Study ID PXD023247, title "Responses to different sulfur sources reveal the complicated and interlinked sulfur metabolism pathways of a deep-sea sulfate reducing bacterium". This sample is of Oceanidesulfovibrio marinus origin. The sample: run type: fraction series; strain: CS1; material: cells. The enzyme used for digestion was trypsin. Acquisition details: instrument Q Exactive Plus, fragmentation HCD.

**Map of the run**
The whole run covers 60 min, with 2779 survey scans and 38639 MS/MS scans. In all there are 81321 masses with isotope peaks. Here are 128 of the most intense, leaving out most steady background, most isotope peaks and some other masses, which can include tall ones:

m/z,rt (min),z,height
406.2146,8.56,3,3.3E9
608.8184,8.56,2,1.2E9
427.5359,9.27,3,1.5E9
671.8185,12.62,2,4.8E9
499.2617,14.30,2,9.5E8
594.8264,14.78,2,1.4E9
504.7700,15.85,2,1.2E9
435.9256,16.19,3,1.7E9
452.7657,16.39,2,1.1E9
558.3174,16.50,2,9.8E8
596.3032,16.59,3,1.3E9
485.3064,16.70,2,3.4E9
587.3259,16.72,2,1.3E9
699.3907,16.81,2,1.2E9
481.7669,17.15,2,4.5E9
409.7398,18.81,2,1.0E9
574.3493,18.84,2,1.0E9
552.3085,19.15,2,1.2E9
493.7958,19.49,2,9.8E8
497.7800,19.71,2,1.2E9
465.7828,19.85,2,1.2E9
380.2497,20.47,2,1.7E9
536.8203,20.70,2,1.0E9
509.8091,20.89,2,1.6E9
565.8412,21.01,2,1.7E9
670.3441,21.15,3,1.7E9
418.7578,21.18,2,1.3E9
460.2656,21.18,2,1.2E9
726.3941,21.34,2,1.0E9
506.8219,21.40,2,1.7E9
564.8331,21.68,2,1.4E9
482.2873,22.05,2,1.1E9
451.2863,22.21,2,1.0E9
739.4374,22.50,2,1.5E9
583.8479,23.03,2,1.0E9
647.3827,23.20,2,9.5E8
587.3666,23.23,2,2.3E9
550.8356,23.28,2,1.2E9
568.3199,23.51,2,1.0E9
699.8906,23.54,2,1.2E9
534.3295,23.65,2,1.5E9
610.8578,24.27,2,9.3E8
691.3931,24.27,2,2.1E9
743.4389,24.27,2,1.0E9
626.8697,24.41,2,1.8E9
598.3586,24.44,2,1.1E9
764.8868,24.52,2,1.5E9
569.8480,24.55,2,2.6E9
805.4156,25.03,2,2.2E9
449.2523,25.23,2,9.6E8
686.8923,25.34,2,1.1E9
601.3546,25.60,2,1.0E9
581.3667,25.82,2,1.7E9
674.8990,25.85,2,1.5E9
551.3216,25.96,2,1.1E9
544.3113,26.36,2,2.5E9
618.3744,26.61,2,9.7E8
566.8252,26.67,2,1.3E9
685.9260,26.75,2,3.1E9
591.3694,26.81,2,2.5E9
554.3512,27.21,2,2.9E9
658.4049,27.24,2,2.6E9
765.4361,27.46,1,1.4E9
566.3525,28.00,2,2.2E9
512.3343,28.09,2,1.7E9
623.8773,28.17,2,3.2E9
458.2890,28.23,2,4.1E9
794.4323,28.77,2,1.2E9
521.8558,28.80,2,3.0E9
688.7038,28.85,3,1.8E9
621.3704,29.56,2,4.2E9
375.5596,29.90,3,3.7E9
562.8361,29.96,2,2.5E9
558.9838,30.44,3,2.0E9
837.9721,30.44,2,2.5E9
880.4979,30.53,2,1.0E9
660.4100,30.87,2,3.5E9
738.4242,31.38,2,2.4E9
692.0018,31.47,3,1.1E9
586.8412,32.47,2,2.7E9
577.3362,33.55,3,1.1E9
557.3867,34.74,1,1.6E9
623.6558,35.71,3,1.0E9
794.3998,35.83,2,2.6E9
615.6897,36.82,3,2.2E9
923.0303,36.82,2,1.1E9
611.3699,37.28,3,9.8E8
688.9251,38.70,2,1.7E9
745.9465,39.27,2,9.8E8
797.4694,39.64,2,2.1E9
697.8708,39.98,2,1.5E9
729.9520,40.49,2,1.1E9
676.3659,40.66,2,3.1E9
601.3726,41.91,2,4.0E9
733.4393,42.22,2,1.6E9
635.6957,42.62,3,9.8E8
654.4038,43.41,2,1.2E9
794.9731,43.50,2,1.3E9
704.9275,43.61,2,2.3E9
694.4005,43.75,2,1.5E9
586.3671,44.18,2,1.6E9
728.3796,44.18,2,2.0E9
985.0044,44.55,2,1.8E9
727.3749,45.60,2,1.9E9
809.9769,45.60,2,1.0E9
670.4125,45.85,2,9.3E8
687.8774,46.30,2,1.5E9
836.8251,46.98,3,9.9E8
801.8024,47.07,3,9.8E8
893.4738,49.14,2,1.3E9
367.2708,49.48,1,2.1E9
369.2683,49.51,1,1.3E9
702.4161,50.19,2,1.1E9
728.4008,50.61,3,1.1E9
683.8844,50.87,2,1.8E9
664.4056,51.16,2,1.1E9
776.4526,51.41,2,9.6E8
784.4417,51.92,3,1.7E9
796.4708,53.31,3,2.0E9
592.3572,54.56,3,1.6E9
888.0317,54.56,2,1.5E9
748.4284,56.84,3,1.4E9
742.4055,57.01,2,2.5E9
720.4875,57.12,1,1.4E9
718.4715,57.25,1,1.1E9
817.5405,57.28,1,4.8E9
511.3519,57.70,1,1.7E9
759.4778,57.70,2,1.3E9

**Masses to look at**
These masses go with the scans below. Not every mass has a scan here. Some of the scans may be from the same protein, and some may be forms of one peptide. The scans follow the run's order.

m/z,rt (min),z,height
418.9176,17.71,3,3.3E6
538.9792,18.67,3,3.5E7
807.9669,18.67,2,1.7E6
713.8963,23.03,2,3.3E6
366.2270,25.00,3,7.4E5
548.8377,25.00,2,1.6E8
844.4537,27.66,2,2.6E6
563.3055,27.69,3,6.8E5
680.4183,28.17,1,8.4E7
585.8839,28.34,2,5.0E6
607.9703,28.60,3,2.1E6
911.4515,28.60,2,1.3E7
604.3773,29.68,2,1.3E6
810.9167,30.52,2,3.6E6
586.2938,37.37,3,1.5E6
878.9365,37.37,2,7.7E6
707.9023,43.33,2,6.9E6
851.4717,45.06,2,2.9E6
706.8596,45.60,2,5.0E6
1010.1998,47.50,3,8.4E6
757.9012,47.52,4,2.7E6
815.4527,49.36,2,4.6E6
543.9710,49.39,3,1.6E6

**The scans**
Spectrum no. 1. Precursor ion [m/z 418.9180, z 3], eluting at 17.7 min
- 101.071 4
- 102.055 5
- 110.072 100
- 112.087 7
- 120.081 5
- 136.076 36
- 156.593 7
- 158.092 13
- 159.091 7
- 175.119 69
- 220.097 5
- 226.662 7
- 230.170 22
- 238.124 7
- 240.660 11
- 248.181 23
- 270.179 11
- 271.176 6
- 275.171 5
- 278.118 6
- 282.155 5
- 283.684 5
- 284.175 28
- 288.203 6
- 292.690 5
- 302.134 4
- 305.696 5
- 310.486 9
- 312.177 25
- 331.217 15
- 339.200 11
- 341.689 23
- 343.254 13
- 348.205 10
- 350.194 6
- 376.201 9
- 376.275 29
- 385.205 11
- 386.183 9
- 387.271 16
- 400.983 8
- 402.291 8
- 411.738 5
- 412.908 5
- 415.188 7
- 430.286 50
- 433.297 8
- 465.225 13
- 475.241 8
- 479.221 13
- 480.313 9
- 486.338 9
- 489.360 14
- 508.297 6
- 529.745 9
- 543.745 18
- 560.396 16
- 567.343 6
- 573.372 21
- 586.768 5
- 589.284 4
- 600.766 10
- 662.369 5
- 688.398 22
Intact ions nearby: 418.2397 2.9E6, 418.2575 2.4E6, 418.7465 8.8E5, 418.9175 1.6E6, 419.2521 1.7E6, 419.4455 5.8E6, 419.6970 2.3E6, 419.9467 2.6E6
Fragment matches:
175.119,y1
288.203,y2
387.271,y3
486.338,y4
573.372,y5
688.398,y6
331.217,b1
430.286,b2
567.343,b3
284.175,b3 2+
341.689,b4 2+
385.205,b5 2+
158.092,y1-NH3
271.176,y2-NH3
275.171,b3-H2O 2+
376.201,b5-H2O 2+
402.291,a2
412.908,p-H2O 3+
302.134,int. DSV
110.072,immonium H
112.087,immonium R-NH3
230.170,intact tag
Interpretation: [TMT6plex]-TVHDSVVLR
Probability: 0.99
From: Carbamoyl phosphate synthase large chain (carB, A0ABX6NID7)

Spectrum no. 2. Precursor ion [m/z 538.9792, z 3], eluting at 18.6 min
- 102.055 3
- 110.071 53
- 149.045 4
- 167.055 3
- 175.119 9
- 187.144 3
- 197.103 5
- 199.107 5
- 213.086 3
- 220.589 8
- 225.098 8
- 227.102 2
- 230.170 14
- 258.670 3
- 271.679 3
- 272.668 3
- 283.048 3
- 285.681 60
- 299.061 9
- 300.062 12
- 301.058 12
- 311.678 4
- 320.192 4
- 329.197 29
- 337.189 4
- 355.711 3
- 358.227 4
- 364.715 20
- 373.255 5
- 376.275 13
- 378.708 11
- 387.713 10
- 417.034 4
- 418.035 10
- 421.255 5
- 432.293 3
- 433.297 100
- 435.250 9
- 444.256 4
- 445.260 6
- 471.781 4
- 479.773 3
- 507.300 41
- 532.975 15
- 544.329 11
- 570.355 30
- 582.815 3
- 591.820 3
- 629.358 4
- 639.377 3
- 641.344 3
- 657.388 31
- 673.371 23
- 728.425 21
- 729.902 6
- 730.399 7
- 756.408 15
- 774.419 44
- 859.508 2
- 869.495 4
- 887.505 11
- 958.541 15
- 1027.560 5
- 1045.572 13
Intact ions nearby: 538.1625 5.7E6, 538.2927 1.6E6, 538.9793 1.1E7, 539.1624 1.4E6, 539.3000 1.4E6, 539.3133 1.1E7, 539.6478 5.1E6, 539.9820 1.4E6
Fragment matches:
376.275,y1
433.297,y2
570.355,y3
285.681,y3 2+
657.388,y4
329.197,y4 2+
728.425,y5
364.715,y5 2+
421.255,y6 2+
471.781,y7 2+
629.358,y10 2+
358.227,b1
445.260,b2
544.329,b3
673.371,b4
774.419,b5
887.505,b6
958.541,b7
1045.572,b8
591.820,b9 2+
639.377,y4-H2O
320.192,y4-H2O 2+
355.711,y5-H2O 2+
756.408,b5-H2O
869.495,b6-H2O
1027.560,b8-H2O
582.815,b9-H2O 2+
859.508,a6
532.975,p-H2O 3+
197.103,int. SH-CO
225.098,int. SH
102.055,immonium E
110.071,immonium H
230.170,intact tag
Interpretation: [TMT6plex]-QSVETIASHGK[TMT6plex]
Probability: 0.99
From: Glutamine-dependent NAD(+) synthetase (nadE, A0A6P1ZIT3)

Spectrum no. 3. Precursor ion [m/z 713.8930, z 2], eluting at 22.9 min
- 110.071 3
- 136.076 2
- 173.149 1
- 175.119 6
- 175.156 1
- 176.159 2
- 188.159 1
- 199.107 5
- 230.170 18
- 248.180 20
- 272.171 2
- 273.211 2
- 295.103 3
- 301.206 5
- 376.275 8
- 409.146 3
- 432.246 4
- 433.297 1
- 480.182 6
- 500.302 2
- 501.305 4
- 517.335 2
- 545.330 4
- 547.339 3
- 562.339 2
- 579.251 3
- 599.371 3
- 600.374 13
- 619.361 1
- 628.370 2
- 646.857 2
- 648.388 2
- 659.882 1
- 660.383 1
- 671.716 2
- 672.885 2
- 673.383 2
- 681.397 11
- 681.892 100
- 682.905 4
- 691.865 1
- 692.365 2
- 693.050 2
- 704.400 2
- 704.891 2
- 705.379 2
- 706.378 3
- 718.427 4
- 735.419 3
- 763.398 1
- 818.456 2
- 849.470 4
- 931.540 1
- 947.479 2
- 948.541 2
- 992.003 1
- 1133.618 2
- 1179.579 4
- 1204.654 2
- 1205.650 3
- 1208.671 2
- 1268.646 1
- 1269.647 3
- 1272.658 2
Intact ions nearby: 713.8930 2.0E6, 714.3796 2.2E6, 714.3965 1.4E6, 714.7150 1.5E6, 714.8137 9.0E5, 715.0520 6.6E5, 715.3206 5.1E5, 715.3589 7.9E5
Fragment matches:
376.275,y1
547.339,y3
648.388,y4
735.419,y5
301.206,b1
432.246,b2
545.330,b3
692.365,b4
818.456,y6-CH4SO
931.540,y7-CH4SO
628.370,b4-CH4SO
273.211,a1
517.335,a3
681.892,p-CH4SO 2+
704.891,p-H2O 2+
705.379,p-NH3 2+
230.170,intact tag
Interpretation: [TMT6plex]-AMLM[Oxidation]STGNK[TMT6plex]
Probability: 0.90
From: Glutamine-dependent NAD(+) synthetase (nadE, A0A6P1ZIT3)

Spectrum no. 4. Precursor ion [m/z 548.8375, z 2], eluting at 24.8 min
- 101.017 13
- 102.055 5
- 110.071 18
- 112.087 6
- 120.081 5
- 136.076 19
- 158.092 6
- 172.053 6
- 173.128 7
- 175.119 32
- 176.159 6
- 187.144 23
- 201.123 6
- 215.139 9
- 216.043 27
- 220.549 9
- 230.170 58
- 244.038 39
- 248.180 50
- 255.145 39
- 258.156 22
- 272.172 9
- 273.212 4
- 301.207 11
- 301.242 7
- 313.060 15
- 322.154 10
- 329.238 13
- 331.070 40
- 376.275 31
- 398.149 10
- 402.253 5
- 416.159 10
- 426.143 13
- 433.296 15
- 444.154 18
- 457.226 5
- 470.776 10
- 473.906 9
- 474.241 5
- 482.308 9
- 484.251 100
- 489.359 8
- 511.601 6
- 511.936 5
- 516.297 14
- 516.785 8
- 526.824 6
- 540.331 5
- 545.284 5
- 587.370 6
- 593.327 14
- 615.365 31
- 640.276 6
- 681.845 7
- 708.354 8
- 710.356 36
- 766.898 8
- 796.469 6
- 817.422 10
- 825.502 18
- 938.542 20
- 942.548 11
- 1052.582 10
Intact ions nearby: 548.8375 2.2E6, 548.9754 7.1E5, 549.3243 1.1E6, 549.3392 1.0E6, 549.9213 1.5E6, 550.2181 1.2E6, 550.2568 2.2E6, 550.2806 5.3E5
Fragment matches:
175.119,y1
272.172,y2
482.308,y4
796.469,y7
301.207,b1
402.253,b2
516.297,b3
615.365,b4
825.502,b6
158.092,y1-NH3
255.145,y2-NH3
273.212,a1
587.370,a4
112.087,immonium R-NH3
230.170,intact tag
Interpretation: [TMT6plex]-ATNVPLPR
Probability: 0.99
From: Carbamoyl phosphate synthase large chain (carB, A0ABX6NID7)

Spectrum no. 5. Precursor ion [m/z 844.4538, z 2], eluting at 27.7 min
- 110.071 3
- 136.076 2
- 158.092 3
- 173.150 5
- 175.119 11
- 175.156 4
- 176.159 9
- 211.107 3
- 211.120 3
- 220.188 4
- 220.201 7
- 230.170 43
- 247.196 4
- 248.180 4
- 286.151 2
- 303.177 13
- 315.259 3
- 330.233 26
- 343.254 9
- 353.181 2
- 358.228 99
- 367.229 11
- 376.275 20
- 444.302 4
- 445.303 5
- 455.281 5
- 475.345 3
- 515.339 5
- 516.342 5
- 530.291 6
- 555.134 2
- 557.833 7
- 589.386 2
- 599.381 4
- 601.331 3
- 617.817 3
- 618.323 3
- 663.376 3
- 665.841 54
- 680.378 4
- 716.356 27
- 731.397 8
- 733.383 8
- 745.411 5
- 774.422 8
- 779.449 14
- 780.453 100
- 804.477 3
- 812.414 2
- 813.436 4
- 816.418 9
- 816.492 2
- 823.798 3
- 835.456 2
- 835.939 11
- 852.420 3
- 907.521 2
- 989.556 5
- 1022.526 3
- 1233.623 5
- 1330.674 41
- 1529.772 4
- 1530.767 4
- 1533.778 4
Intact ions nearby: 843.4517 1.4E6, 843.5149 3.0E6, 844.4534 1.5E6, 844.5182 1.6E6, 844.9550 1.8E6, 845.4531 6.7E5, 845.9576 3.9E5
Fragment matches:
175.119,y1
303.177,y3
618.323,y6
852.420,y8
1022.526,y10
1233.623,y12
1330.674,y13
665.841,y13 2+
358.228,b1
455.281,b2
907.521,b7
158.092,y1-NH3
286.151,y3-NH3
330.233,a1
835.939,p-NH3 2+
136.076,immonium Y
230.170,intact tag
Interpretation: [TMT6plex]-QPPNGLAYSVEGAR
Probability: 0.99
From: Carbamoyl phosphate synthase large chain (carB, A0ABX6NID7)

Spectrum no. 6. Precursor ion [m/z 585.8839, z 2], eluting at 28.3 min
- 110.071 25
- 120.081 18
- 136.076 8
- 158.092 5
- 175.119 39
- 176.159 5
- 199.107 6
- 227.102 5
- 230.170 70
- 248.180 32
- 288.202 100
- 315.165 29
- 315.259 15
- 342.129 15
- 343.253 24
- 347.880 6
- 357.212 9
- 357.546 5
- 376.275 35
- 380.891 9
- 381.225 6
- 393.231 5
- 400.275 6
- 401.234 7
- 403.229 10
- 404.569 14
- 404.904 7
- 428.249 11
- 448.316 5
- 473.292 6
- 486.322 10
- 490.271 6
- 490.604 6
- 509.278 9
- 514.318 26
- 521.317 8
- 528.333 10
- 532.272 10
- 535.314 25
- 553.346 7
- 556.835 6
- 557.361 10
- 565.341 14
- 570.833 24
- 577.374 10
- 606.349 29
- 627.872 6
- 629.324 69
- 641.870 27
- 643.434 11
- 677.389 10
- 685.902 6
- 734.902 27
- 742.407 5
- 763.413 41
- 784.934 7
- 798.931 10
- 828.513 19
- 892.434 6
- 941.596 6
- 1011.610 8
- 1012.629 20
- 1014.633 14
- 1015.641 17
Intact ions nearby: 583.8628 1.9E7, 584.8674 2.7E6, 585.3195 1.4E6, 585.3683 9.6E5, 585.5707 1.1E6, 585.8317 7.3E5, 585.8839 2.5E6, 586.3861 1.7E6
Fragment matches:
376.275,y1
643.434,y4
828.513,y6
343.253,b1
400.275,b2
528.333,b3
315.259,a1
577.374,p-NH3 2+
230.170,intact tag
Interpretation: [TMT6plex]-IGQGPLK[TMT6plex]
Probability: 0.35
From: Pseudouridine synthase (DQK91_06210, A0A6P1ZKE2), if the peptide is right

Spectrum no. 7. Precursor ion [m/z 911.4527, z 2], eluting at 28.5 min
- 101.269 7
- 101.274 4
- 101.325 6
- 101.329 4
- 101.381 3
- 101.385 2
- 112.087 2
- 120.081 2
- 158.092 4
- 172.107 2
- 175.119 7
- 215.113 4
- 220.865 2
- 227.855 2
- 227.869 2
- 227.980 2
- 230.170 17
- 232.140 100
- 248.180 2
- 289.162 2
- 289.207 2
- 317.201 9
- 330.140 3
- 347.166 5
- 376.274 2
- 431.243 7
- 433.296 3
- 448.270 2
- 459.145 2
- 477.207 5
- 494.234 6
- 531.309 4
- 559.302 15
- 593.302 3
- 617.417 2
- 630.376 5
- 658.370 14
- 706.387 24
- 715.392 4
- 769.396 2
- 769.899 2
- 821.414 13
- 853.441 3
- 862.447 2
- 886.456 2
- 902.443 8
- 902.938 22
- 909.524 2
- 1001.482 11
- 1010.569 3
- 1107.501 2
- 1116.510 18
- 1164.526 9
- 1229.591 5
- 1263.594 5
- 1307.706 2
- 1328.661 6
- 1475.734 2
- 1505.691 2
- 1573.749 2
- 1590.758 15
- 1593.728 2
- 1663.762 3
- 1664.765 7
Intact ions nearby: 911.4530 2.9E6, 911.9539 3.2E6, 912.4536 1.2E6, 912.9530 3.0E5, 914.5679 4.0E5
Fragment matches:
175.119,y1
232.140,y2
347.166,y3
494.234,y4
593.302,y5
706.387,y6
821.414,y7
1107.501,y10
1164.526,y11
1263.594,y12
1505.691,y14
317.201,b1
431.243,b2
559.302,b3
658.370,b4
715.392,b5
886.456,b7
1001.482,b8
1116.510,b9
1229.591,b10
1328.661,b11
1475.734,b12
1590.758,b13
158.092,y1-NH3
215.113,y2-NH3
330.140,y3-NH3
477.207,y4-NH3
289.207,a1
531.309,a3
630.376,a4
902.443,p-H2O 2+
902.938,p-NH3 2+
112.087,immonium R-NH3
120.081,immonium F
230.170,intact tag
Interpretation: [TMT6plex]-SNQVGGNDDLVFDGR
Probability: 0.99
From: Glutamine-dependent NAD(+) synthetase (nadE, A0A6P1ZIT3)

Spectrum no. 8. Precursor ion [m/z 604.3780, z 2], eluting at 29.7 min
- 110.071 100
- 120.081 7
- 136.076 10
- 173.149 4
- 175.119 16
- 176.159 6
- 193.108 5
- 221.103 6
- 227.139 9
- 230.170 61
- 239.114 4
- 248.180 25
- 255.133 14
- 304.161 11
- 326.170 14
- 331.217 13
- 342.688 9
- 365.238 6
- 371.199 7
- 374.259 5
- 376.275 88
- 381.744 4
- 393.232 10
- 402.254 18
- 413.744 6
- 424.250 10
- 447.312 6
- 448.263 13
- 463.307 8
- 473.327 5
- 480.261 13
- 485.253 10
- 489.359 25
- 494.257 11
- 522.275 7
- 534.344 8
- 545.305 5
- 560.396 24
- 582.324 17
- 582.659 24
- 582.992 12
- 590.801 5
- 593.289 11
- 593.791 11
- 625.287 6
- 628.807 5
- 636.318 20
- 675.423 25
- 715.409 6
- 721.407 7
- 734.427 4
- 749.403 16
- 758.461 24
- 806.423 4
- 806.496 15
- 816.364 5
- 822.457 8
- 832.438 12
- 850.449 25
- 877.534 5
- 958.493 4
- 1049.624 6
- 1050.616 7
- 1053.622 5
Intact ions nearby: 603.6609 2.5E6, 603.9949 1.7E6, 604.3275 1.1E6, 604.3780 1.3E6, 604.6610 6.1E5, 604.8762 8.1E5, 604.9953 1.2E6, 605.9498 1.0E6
Fragment matches:
376.275,y1
463.307,y2
806.496,y5
877.534,y6
331.217,b1
402.254,b2
374.259,a2
120.081,immonium F
230.170,intact tag
Interpretation: [TMT6plex]-TAPFVSK[TMT6plex]
Probability: 0.95
From: Carbamoyl phosphate synthase large chain (carB, A0ABX6NID7)
Likely also present: [TMT6plex]-YENLTHM[Oxidation]DALK[TMT6plex] (3+), giving y2 489.359, b2 522.275, y3 560.396, b3 636.318, y4 675.423, b4 749.403, y5 822.457, b5 850.449

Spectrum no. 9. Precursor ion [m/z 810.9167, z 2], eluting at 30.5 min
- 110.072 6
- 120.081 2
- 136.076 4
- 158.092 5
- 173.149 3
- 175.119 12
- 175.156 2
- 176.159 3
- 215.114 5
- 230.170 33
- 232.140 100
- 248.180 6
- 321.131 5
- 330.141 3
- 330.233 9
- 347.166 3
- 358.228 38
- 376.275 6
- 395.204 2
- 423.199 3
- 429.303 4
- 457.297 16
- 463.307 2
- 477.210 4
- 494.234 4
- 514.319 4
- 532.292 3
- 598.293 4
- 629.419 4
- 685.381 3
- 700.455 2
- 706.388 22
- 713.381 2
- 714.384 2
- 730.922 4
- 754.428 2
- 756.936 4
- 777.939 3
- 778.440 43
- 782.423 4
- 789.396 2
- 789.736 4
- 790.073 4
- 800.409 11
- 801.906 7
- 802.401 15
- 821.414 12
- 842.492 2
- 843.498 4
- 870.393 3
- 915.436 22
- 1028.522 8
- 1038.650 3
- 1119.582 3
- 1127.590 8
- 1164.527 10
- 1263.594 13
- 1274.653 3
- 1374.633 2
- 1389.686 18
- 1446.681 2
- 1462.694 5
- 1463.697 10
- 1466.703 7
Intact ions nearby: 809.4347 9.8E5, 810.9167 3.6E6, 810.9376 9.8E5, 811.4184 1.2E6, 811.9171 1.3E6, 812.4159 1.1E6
Compared with scan 7, this peptide measures about 201.07 Da lighter. Recurring here: that scan's y1, y2, y3, y4, y6, y7, y11 and y12. Moved by the same mass: that scan's b3 to 358.228 (b1 here), b4 to 457.297 (b2 here), b5 to 514.319 (b3 here), b7 to 685.381 (b5 here), b8 to 800.409 (b6 here).
Fragment matches:
175.119,y1
232.140,y2
347.166,y3
494.234,y4
706.388,y6
821.414,y7
1164.527,y11
1263.594,y12
358.228,b1
457.297,b2
514.319,b3
685.381,b5
800.409,b6
915.436,b7
1028.522,b8
1127.590,b9
1274.653,b10
1389.686,b11
158.092,y1-NH3
215.114,y2-NH3
330.141,y3-NH3
477.210,y4-NH3
330.233,a1
429.303,a2
801.906,p-H2O 2+
802.401,p-NH3 2+
120.081,immonium F
230.170,intact tag
Interpretation: [TMT6plex]-QVGGNDDLVFDGR
Probability: 0.99
From: Glutamine-dependent NAD(+) synthetase (nadE, A0A6P1ZIT3)

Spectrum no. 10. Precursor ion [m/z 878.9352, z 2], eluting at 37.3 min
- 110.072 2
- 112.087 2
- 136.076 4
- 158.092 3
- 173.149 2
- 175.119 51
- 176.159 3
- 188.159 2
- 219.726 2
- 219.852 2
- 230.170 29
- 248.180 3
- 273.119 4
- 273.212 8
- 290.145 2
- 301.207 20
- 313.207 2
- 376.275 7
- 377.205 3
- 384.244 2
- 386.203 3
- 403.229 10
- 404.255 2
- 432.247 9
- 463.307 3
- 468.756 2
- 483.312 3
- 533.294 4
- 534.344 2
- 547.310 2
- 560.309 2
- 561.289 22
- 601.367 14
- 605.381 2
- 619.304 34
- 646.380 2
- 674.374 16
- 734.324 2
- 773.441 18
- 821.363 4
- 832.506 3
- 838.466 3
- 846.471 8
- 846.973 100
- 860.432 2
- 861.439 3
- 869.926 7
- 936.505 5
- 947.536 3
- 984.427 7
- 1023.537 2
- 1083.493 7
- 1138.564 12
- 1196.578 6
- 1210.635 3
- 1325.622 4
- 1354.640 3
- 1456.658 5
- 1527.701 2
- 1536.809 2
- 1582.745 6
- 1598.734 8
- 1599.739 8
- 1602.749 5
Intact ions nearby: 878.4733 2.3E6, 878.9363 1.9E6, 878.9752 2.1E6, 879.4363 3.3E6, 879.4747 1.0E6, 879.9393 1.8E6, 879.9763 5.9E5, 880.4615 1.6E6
Fragment matches:
175.119,y1
290.145,y2
403.229,y3
619.304,y5
734.324,y6
821.363,y7
984.427,y8
1083.493,y9
1196.578,y10
1325.622,y11
1456.658,y12
301.207,b1
432.247,b2
561.289,b3
674.374,b4
773.441,b5
936.505,b6
1023.537,b7
1138.564,b8
1354.640,b10
1582.745,b12
158.092,y1-NH3
273.119,y2-NH3
386.203,y3-NH3
273.212,a1
404.255,a2
533.294,a3
646.380,a4
869.926,p-H2O 2+
112.087,immonium R-NH3
136.076,immonium Y
230.170,intact tag
Interpretation: [TMT6plex]-AMEIVYSDSELDR
Probability: 0.99
From: Carbamoyl phosphate synthase large chain (carB, A0ABX6NID7)

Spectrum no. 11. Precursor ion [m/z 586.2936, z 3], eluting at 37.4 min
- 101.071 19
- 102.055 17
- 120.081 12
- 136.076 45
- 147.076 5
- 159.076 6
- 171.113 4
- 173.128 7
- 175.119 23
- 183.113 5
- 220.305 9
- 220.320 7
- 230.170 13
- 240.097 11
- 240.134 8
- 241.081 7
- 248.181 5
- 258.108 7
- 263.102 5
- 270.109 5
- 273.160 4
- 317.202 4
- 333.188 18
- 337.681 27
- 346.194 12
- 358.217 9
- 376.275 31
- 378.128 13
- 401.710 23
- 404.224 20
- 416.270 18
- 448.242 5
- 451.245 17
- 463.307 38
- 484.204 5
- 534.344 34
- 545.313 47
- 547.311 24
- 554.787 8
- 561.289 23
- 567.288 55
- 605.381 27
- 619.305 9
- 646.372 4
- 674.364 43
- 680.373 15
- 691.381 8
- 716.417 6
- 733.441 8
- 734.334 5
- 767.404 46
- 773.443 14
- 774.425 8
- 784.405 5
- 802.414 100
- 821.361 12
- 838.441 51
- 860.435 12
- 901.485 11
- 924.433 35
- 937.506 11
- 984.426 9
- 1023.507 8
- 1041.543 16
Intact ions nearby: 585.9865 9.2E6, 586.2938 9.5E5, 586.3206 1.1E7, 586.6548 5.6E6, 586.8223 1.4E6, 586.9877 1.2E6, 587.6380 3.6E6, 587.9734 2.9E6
Same neutral mass as scan 10, at another charge and at about the same time. Shared peaks include that scan's b3, b5, y1, y5, y6, y7 and y8.
Fragment matches:
175.119,y1
619.305,y5
734.334,y6
821.361,y7
984.426,y8
561.289,b3
773.443,b5
484.204,y8-NH3 2+
102.055,immonium E
136.076,immonium Y
230.170,intact tag
Interpretation: [TMT6plex]-AMEIVYSDSELDR
Probability: 0.99
From: Carbamoyl phosphate synthase large chain (carB, A0ABX6NID7)

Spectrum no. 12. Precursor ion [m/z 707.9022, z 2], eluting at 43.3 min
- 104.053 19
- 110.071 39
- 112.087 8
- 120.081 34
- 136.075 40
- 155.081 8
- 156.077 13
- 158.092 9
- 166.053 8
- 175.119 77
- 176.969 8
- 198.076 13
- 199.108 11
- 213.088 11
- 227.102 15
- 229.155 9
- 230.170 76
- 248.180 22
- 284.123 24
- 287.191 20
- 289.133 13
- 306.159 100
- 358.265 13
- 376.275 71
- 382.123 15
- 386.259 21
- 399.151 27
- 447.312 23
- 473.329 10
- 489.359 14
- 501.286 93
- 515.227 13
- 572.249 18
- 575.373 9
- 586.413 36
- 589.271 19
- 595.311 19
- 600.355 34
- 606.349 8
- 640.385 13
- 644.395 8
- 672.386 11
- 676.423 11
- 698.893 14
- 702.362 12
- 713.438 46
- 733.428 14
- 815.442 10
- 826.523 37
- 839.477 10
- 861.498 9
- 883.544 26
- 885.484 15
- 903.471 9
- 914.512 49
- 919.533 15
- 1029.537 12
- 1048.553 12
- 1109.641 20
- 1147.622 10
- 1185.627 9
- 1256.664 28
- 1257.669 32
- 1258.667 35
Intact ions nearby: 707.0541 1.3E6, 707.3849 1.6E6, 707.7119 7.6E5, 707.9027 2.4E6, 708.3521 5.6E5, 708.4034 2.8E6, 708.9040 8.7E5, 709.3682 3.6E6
Fragment matches:
175.119,y1
306.159,y2
589.271,y5
702.362,y6
815.442,y7
914.512,y8
1029.537,y9
287.191,b1
386.259,b2
501.286,b3
600.355,b4
713.438,b5
826.523,b6
883.544,b7
1109.641,b9
158.092,y1-NH3
289.133,y2-NH3
515.227,y4-NH3
572.249,y5-NH3
358.265,a2
698.893,p-H2O 2+
155.081,int. GP
199.108,int. PE-CO
227.102,int. PE
284.123,int. GPE
104.053,immonium M
112.087,immonium R-NH3
230.170,intact tag
Interpretation: [TMT6plex]-GVDVLLGPEMR
Probability: 0.99
From: Carbamoyl phosphate synthase large chain (carB, A0ABX6NID7)

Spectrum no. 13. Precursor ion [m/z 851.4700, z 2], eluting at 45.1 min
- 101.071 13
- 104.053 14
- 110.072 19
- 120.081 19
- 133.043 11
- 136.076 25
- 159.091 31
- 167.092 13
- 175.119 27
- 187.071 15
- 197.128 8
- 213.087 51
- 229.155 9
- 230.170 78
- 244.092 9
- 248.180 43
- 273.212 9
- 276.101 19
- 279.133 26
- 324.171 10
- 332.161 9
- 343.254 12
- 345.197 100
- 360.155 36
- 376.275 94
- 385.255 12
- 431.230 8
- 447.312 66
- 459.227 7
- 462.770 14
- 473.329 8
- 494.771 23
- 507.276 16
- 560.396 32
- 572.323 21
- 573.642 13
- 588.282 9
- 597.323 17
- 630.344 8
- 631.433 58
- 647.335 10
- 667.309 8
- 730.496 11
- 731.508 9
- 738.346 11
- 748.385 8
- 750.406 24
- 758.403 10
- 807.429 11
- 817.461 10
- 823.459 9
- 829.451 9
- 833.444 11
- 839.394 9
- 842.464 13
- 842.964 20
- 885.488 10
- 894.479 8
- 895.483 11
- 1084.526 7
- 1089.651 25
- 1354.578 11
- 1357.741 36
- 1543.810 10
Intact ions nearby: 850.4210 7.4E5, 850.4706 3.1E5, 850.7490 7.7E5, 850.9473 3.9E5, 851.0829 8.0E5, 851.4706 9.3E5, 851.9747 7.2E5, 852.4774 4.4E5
Fragment matches: none made
Interpretation: none found

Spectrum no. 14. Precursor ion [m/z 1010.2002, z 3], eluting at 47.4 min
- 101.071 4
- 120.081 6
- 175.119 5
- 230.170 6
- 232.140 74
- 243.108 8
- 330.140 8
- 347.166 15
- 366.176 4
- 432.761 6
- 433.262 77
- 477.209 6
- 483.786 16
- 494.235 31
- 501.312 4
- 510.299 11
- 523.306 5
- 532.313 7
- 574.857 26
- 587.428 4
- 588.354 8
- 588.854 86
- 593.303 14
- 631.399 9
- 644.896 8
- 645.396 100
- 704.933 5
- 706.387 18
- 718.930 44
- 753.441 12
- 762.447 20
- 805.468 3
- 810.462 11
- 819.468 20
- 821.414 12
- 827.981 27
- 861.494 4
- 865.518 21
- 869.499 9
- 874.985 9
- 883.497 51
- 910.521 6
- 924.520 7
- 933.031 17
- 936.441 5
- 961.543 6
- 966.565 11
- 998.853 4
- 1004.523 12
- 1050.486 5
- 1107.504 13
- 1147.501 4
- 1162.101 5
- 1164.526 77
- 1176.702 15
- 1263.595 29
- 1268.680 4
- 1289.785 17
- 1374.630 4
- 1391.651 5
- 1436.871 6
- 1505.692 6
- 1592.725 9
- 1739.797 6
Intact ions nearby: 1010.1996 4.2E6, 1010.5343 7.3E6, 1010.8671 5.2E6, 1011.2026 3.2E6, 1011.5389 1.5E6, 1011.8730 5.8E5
Relative to scan 7, the neutral mass is about 1206.69 Da heavier. The peaks in common include that scan's y4, y5, y6, y7, y10, y11, y12 and y14.
Fragment matches:
175.119,y1
232.140,y2
347.166,y3
494.235,y4
593.303,y5
706.387,y6
821.414,y7
936.441,y8
1050.486,y9
1107.504,y10
1164.526,y11
1263.595,y12
1391.651,y13
1505.692,y14
1592.725,y15
1739.797,y16
587.428,b1
865.518,b3
433.262,b3 2+
966.565,b4
483.786,b4 2+
532.313,b5 2+
1176.702,b6
588.854,b6 2+
1289.785,b7
645.396,b7 2+
718.930,b8 2+
762.447,b9 2+
819.468,b10 2+
883.497,b11 2+
933.031,b12 2+
961.543,b13 2+
1162.101,b17 2+
330.140,y3-NH3
477.209,y4-NH3
1147.501,y11-NH3
1374.630,y13-NH3
523.306,b5-H2O 2+
753.441,b9-H2O 2+
810.462,b10-H2O 2+
874.985,b11-NH3 2+
924.520,b12-NH3 2+
1004.523,p-NH3 3+
243.108,int. NQ
101.071,immonium Q
120.081,immonium F
230.170,intact tag
Interpretation: [TMT6plex]-K[TMT6plex]YDTPIIFSNQVGGNDDLVFDGR
Probability: 0.99
From: Glutamine-dependent NAD(+) synthetase (nadE, A0A6P1ZIT3)

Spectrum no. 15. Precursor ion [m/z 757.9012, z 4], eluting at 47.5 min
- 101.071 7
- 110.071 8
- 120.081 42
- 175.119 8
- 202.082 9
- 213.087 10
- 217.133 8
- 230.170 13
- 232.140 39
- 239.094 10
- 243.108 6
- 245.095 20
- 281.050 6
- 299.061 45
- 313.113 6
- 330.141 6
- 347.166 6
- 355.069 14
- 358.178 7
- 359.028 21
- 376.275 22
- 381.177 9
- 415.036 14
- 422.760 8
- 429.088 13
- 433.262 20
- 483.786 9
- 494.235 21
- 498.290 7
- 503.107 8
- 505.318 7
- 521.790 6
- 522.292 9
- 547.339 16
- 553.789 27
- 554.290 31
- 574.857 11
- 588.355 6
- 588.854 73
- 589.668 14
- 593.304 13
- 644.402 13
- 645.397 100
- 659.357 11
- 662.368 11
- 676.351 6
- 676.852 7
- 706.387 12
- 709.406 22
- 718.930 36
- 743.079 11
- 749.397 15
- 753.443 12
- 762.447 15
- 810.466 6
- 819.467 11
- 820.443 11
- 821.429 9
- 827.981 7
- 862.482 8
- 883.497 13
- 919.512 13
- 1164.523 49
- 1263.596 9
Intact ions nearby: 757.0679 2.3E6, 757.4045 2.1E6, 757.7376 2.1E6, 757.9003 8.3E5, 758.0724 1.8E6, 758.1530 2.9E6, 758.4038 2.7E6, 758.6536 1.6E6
Same neutral mass as scan 14, at another charge and at about the same time. Recurring here: that scan's y1, y2, y3, y4, y5, y6, y11 and y12.
Fragment matches:
175.119,y1
232.140,y2
347.166,y3
494.235,y4
593.304,y5
706.387,y6
1164.523,y11
1263.596,y12
433.262,b3 2+
483.786,b4 2+
588.854,b6 2+
645.397,b7 2+
718.930,b8 2+
762.447,b9 2+
819.467,b10 2+
883.497,b11 2+
330.141,y3-NH3
753.443,b9-H2O 2+
810.466,b10-H2O 2+
202.082,int. SN
243.108,int. NQ
101.071,immonium Q
120.081,immonium F
230.170,intact tag
Interpretation: [TMT6plex]-K[TMT6plex]YDTPIIFSNQVGGNDDLVFDGR
Probability: 0.99
From: Glutamine-dependent NAD(+) synthetase (nadE, A0A6P1ZIT3)
Likely also present: [TMT6plex]-M[Oxidation]ITAGTVPFPM[Oxidation]LSDGGGK[TMT6plex] (3+), giving y1 376.275, y4 547.339, y5 662.368, y6 749.397, b6 820.443, y7 862.482, b7 919.512

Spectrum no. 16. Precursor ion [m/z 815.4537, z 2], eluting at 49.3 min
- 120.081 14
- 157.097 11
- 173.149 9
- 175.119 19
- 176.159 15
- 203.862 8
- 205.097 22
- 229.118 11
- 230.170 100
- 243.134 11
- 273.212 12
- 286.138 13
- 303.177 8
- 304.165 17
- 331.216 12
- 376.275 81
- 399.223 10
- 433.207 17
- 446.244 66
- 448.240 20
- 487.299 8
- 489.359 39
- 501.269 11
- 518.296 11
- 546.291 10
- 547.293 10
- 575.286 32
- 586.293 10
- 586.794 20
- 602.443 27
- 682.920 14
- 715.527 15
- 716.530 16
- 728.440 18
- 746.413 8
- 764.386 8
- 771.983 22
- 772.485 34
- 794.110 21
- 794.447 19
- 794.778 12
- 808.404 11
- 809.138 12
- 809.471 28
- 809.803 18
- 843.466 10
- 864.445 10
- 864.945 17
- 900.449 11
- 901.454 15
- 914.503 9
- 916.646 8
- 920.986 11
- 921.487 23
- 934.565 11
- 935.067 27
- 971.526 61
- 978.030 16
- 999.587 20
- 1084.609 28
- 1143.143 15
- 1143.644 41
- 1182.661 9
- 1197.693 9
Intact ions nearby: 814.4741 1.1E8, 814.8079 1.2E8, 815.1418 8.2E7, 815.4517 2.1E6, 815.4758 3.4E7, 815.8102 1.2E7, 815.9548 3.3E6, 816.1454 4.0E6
Fragment matches:
175.119,y1
303.177,y2
487.299,y4
728.440,y6
843.466,y7
914.503,y8
971.526,y9
1084.609,y10
1197.693,y11
205.097,b2
304.165,b3
433.207,b4
546.291,b5
518.296,a5
120.081,immonium F
Interpretation: FGVELIGADLQAIQR
Probability: 0.99
From: Carbamoyl phosphate synthase large chain (carB, A0ABX6NID7)

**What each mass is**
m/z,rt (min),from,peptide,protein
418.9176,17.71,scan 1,[TMT6plex]-TVHDSVVLR,carB
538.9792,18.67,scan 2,[TMT6plex]-QSVETIASHGK[TMT6plex],nadE
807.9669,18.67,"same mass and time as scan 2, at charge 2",[TMT6plex]-QSVETIASHGK[TMT6plex],nadE
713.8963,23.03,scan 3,[TMT6plex]-AMLM[Oxidation]STGNK[TMT6plex],nadE
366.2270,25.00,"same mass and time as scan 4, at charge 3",[TMT6plex]-ATNVPLPR,carB
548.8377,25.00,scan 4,[TMT6plex]-ATNVPLPR,carB
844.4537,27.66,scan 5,[TMT6plex]-QPPNGLAYSVEGAR,carB
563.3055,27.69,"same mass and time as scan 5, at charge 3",[TMT6plex]-QPPNGLAYSVEGAR,carB
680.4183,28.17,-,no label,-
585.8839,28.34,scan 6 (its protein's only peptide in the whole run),[TMT6plex]-IGQGPLK[TMT6plex] (only a guess),"Pseudouridine synthase (A0A6P1ZKE2), if the peptide is right (rests on one peptide)"
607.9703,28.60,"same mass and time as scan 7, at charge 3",[TMT6plex]-SNQVGGNDDLVFDGR,nadE
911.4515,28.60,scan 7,[TMT6plex]-SNQVGGNDDLVFDGR,nadE
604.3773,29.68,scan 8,[TMT6plex]-TAPFVSK[TMT6plex],carB
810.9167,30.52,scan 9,[TMT6plex]-QVGGNDDLVFDGR,nadE
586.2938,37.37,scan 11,[TMT6plex]-AMEIVYSDSELDR,carB
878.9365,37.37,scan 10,[TMT6plex]-AMEIVYSDSELDR,carB
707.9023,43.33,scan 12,[TMT6plex]-GVDVLLGPEMR,carB
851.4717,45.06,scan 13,no label,-
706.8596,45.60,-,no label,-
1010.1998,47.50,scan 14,[TMT6plex]-K[TMT6plex]YDTPIIFSNQVGGNDDLVFDGR,nadE
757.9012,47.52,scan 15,[TMT6plex]-K[TMT6plex]YDTPIIFSNQVGGNDDLVFDGR,nadE
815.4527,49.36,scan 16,FGVELIGADLQAIQR,carB
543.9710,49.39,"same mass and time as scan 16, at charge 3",FGVELIGADLQAIQR,carB

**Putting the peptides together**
- Scans 1, 4, 5, 8, 10, 11, 12 and 16: 7 peptides of Carbamoyl phosphate synthase large chain (carB, A0ABX6NID7). These scans cover residues 111-125, 702-715, 737-749, 867-881, 920-930 and 1041-1049 of its 1095 residues.
- Scans 2, 3, 7, 9, 14 and 15: 5 peptides of Glutamine-dependent NAD(+) synthetase (nadE, A0A6P1ZIT3). These scans cover residues 206-228, 398-406 and 492-502 of its 551 residues.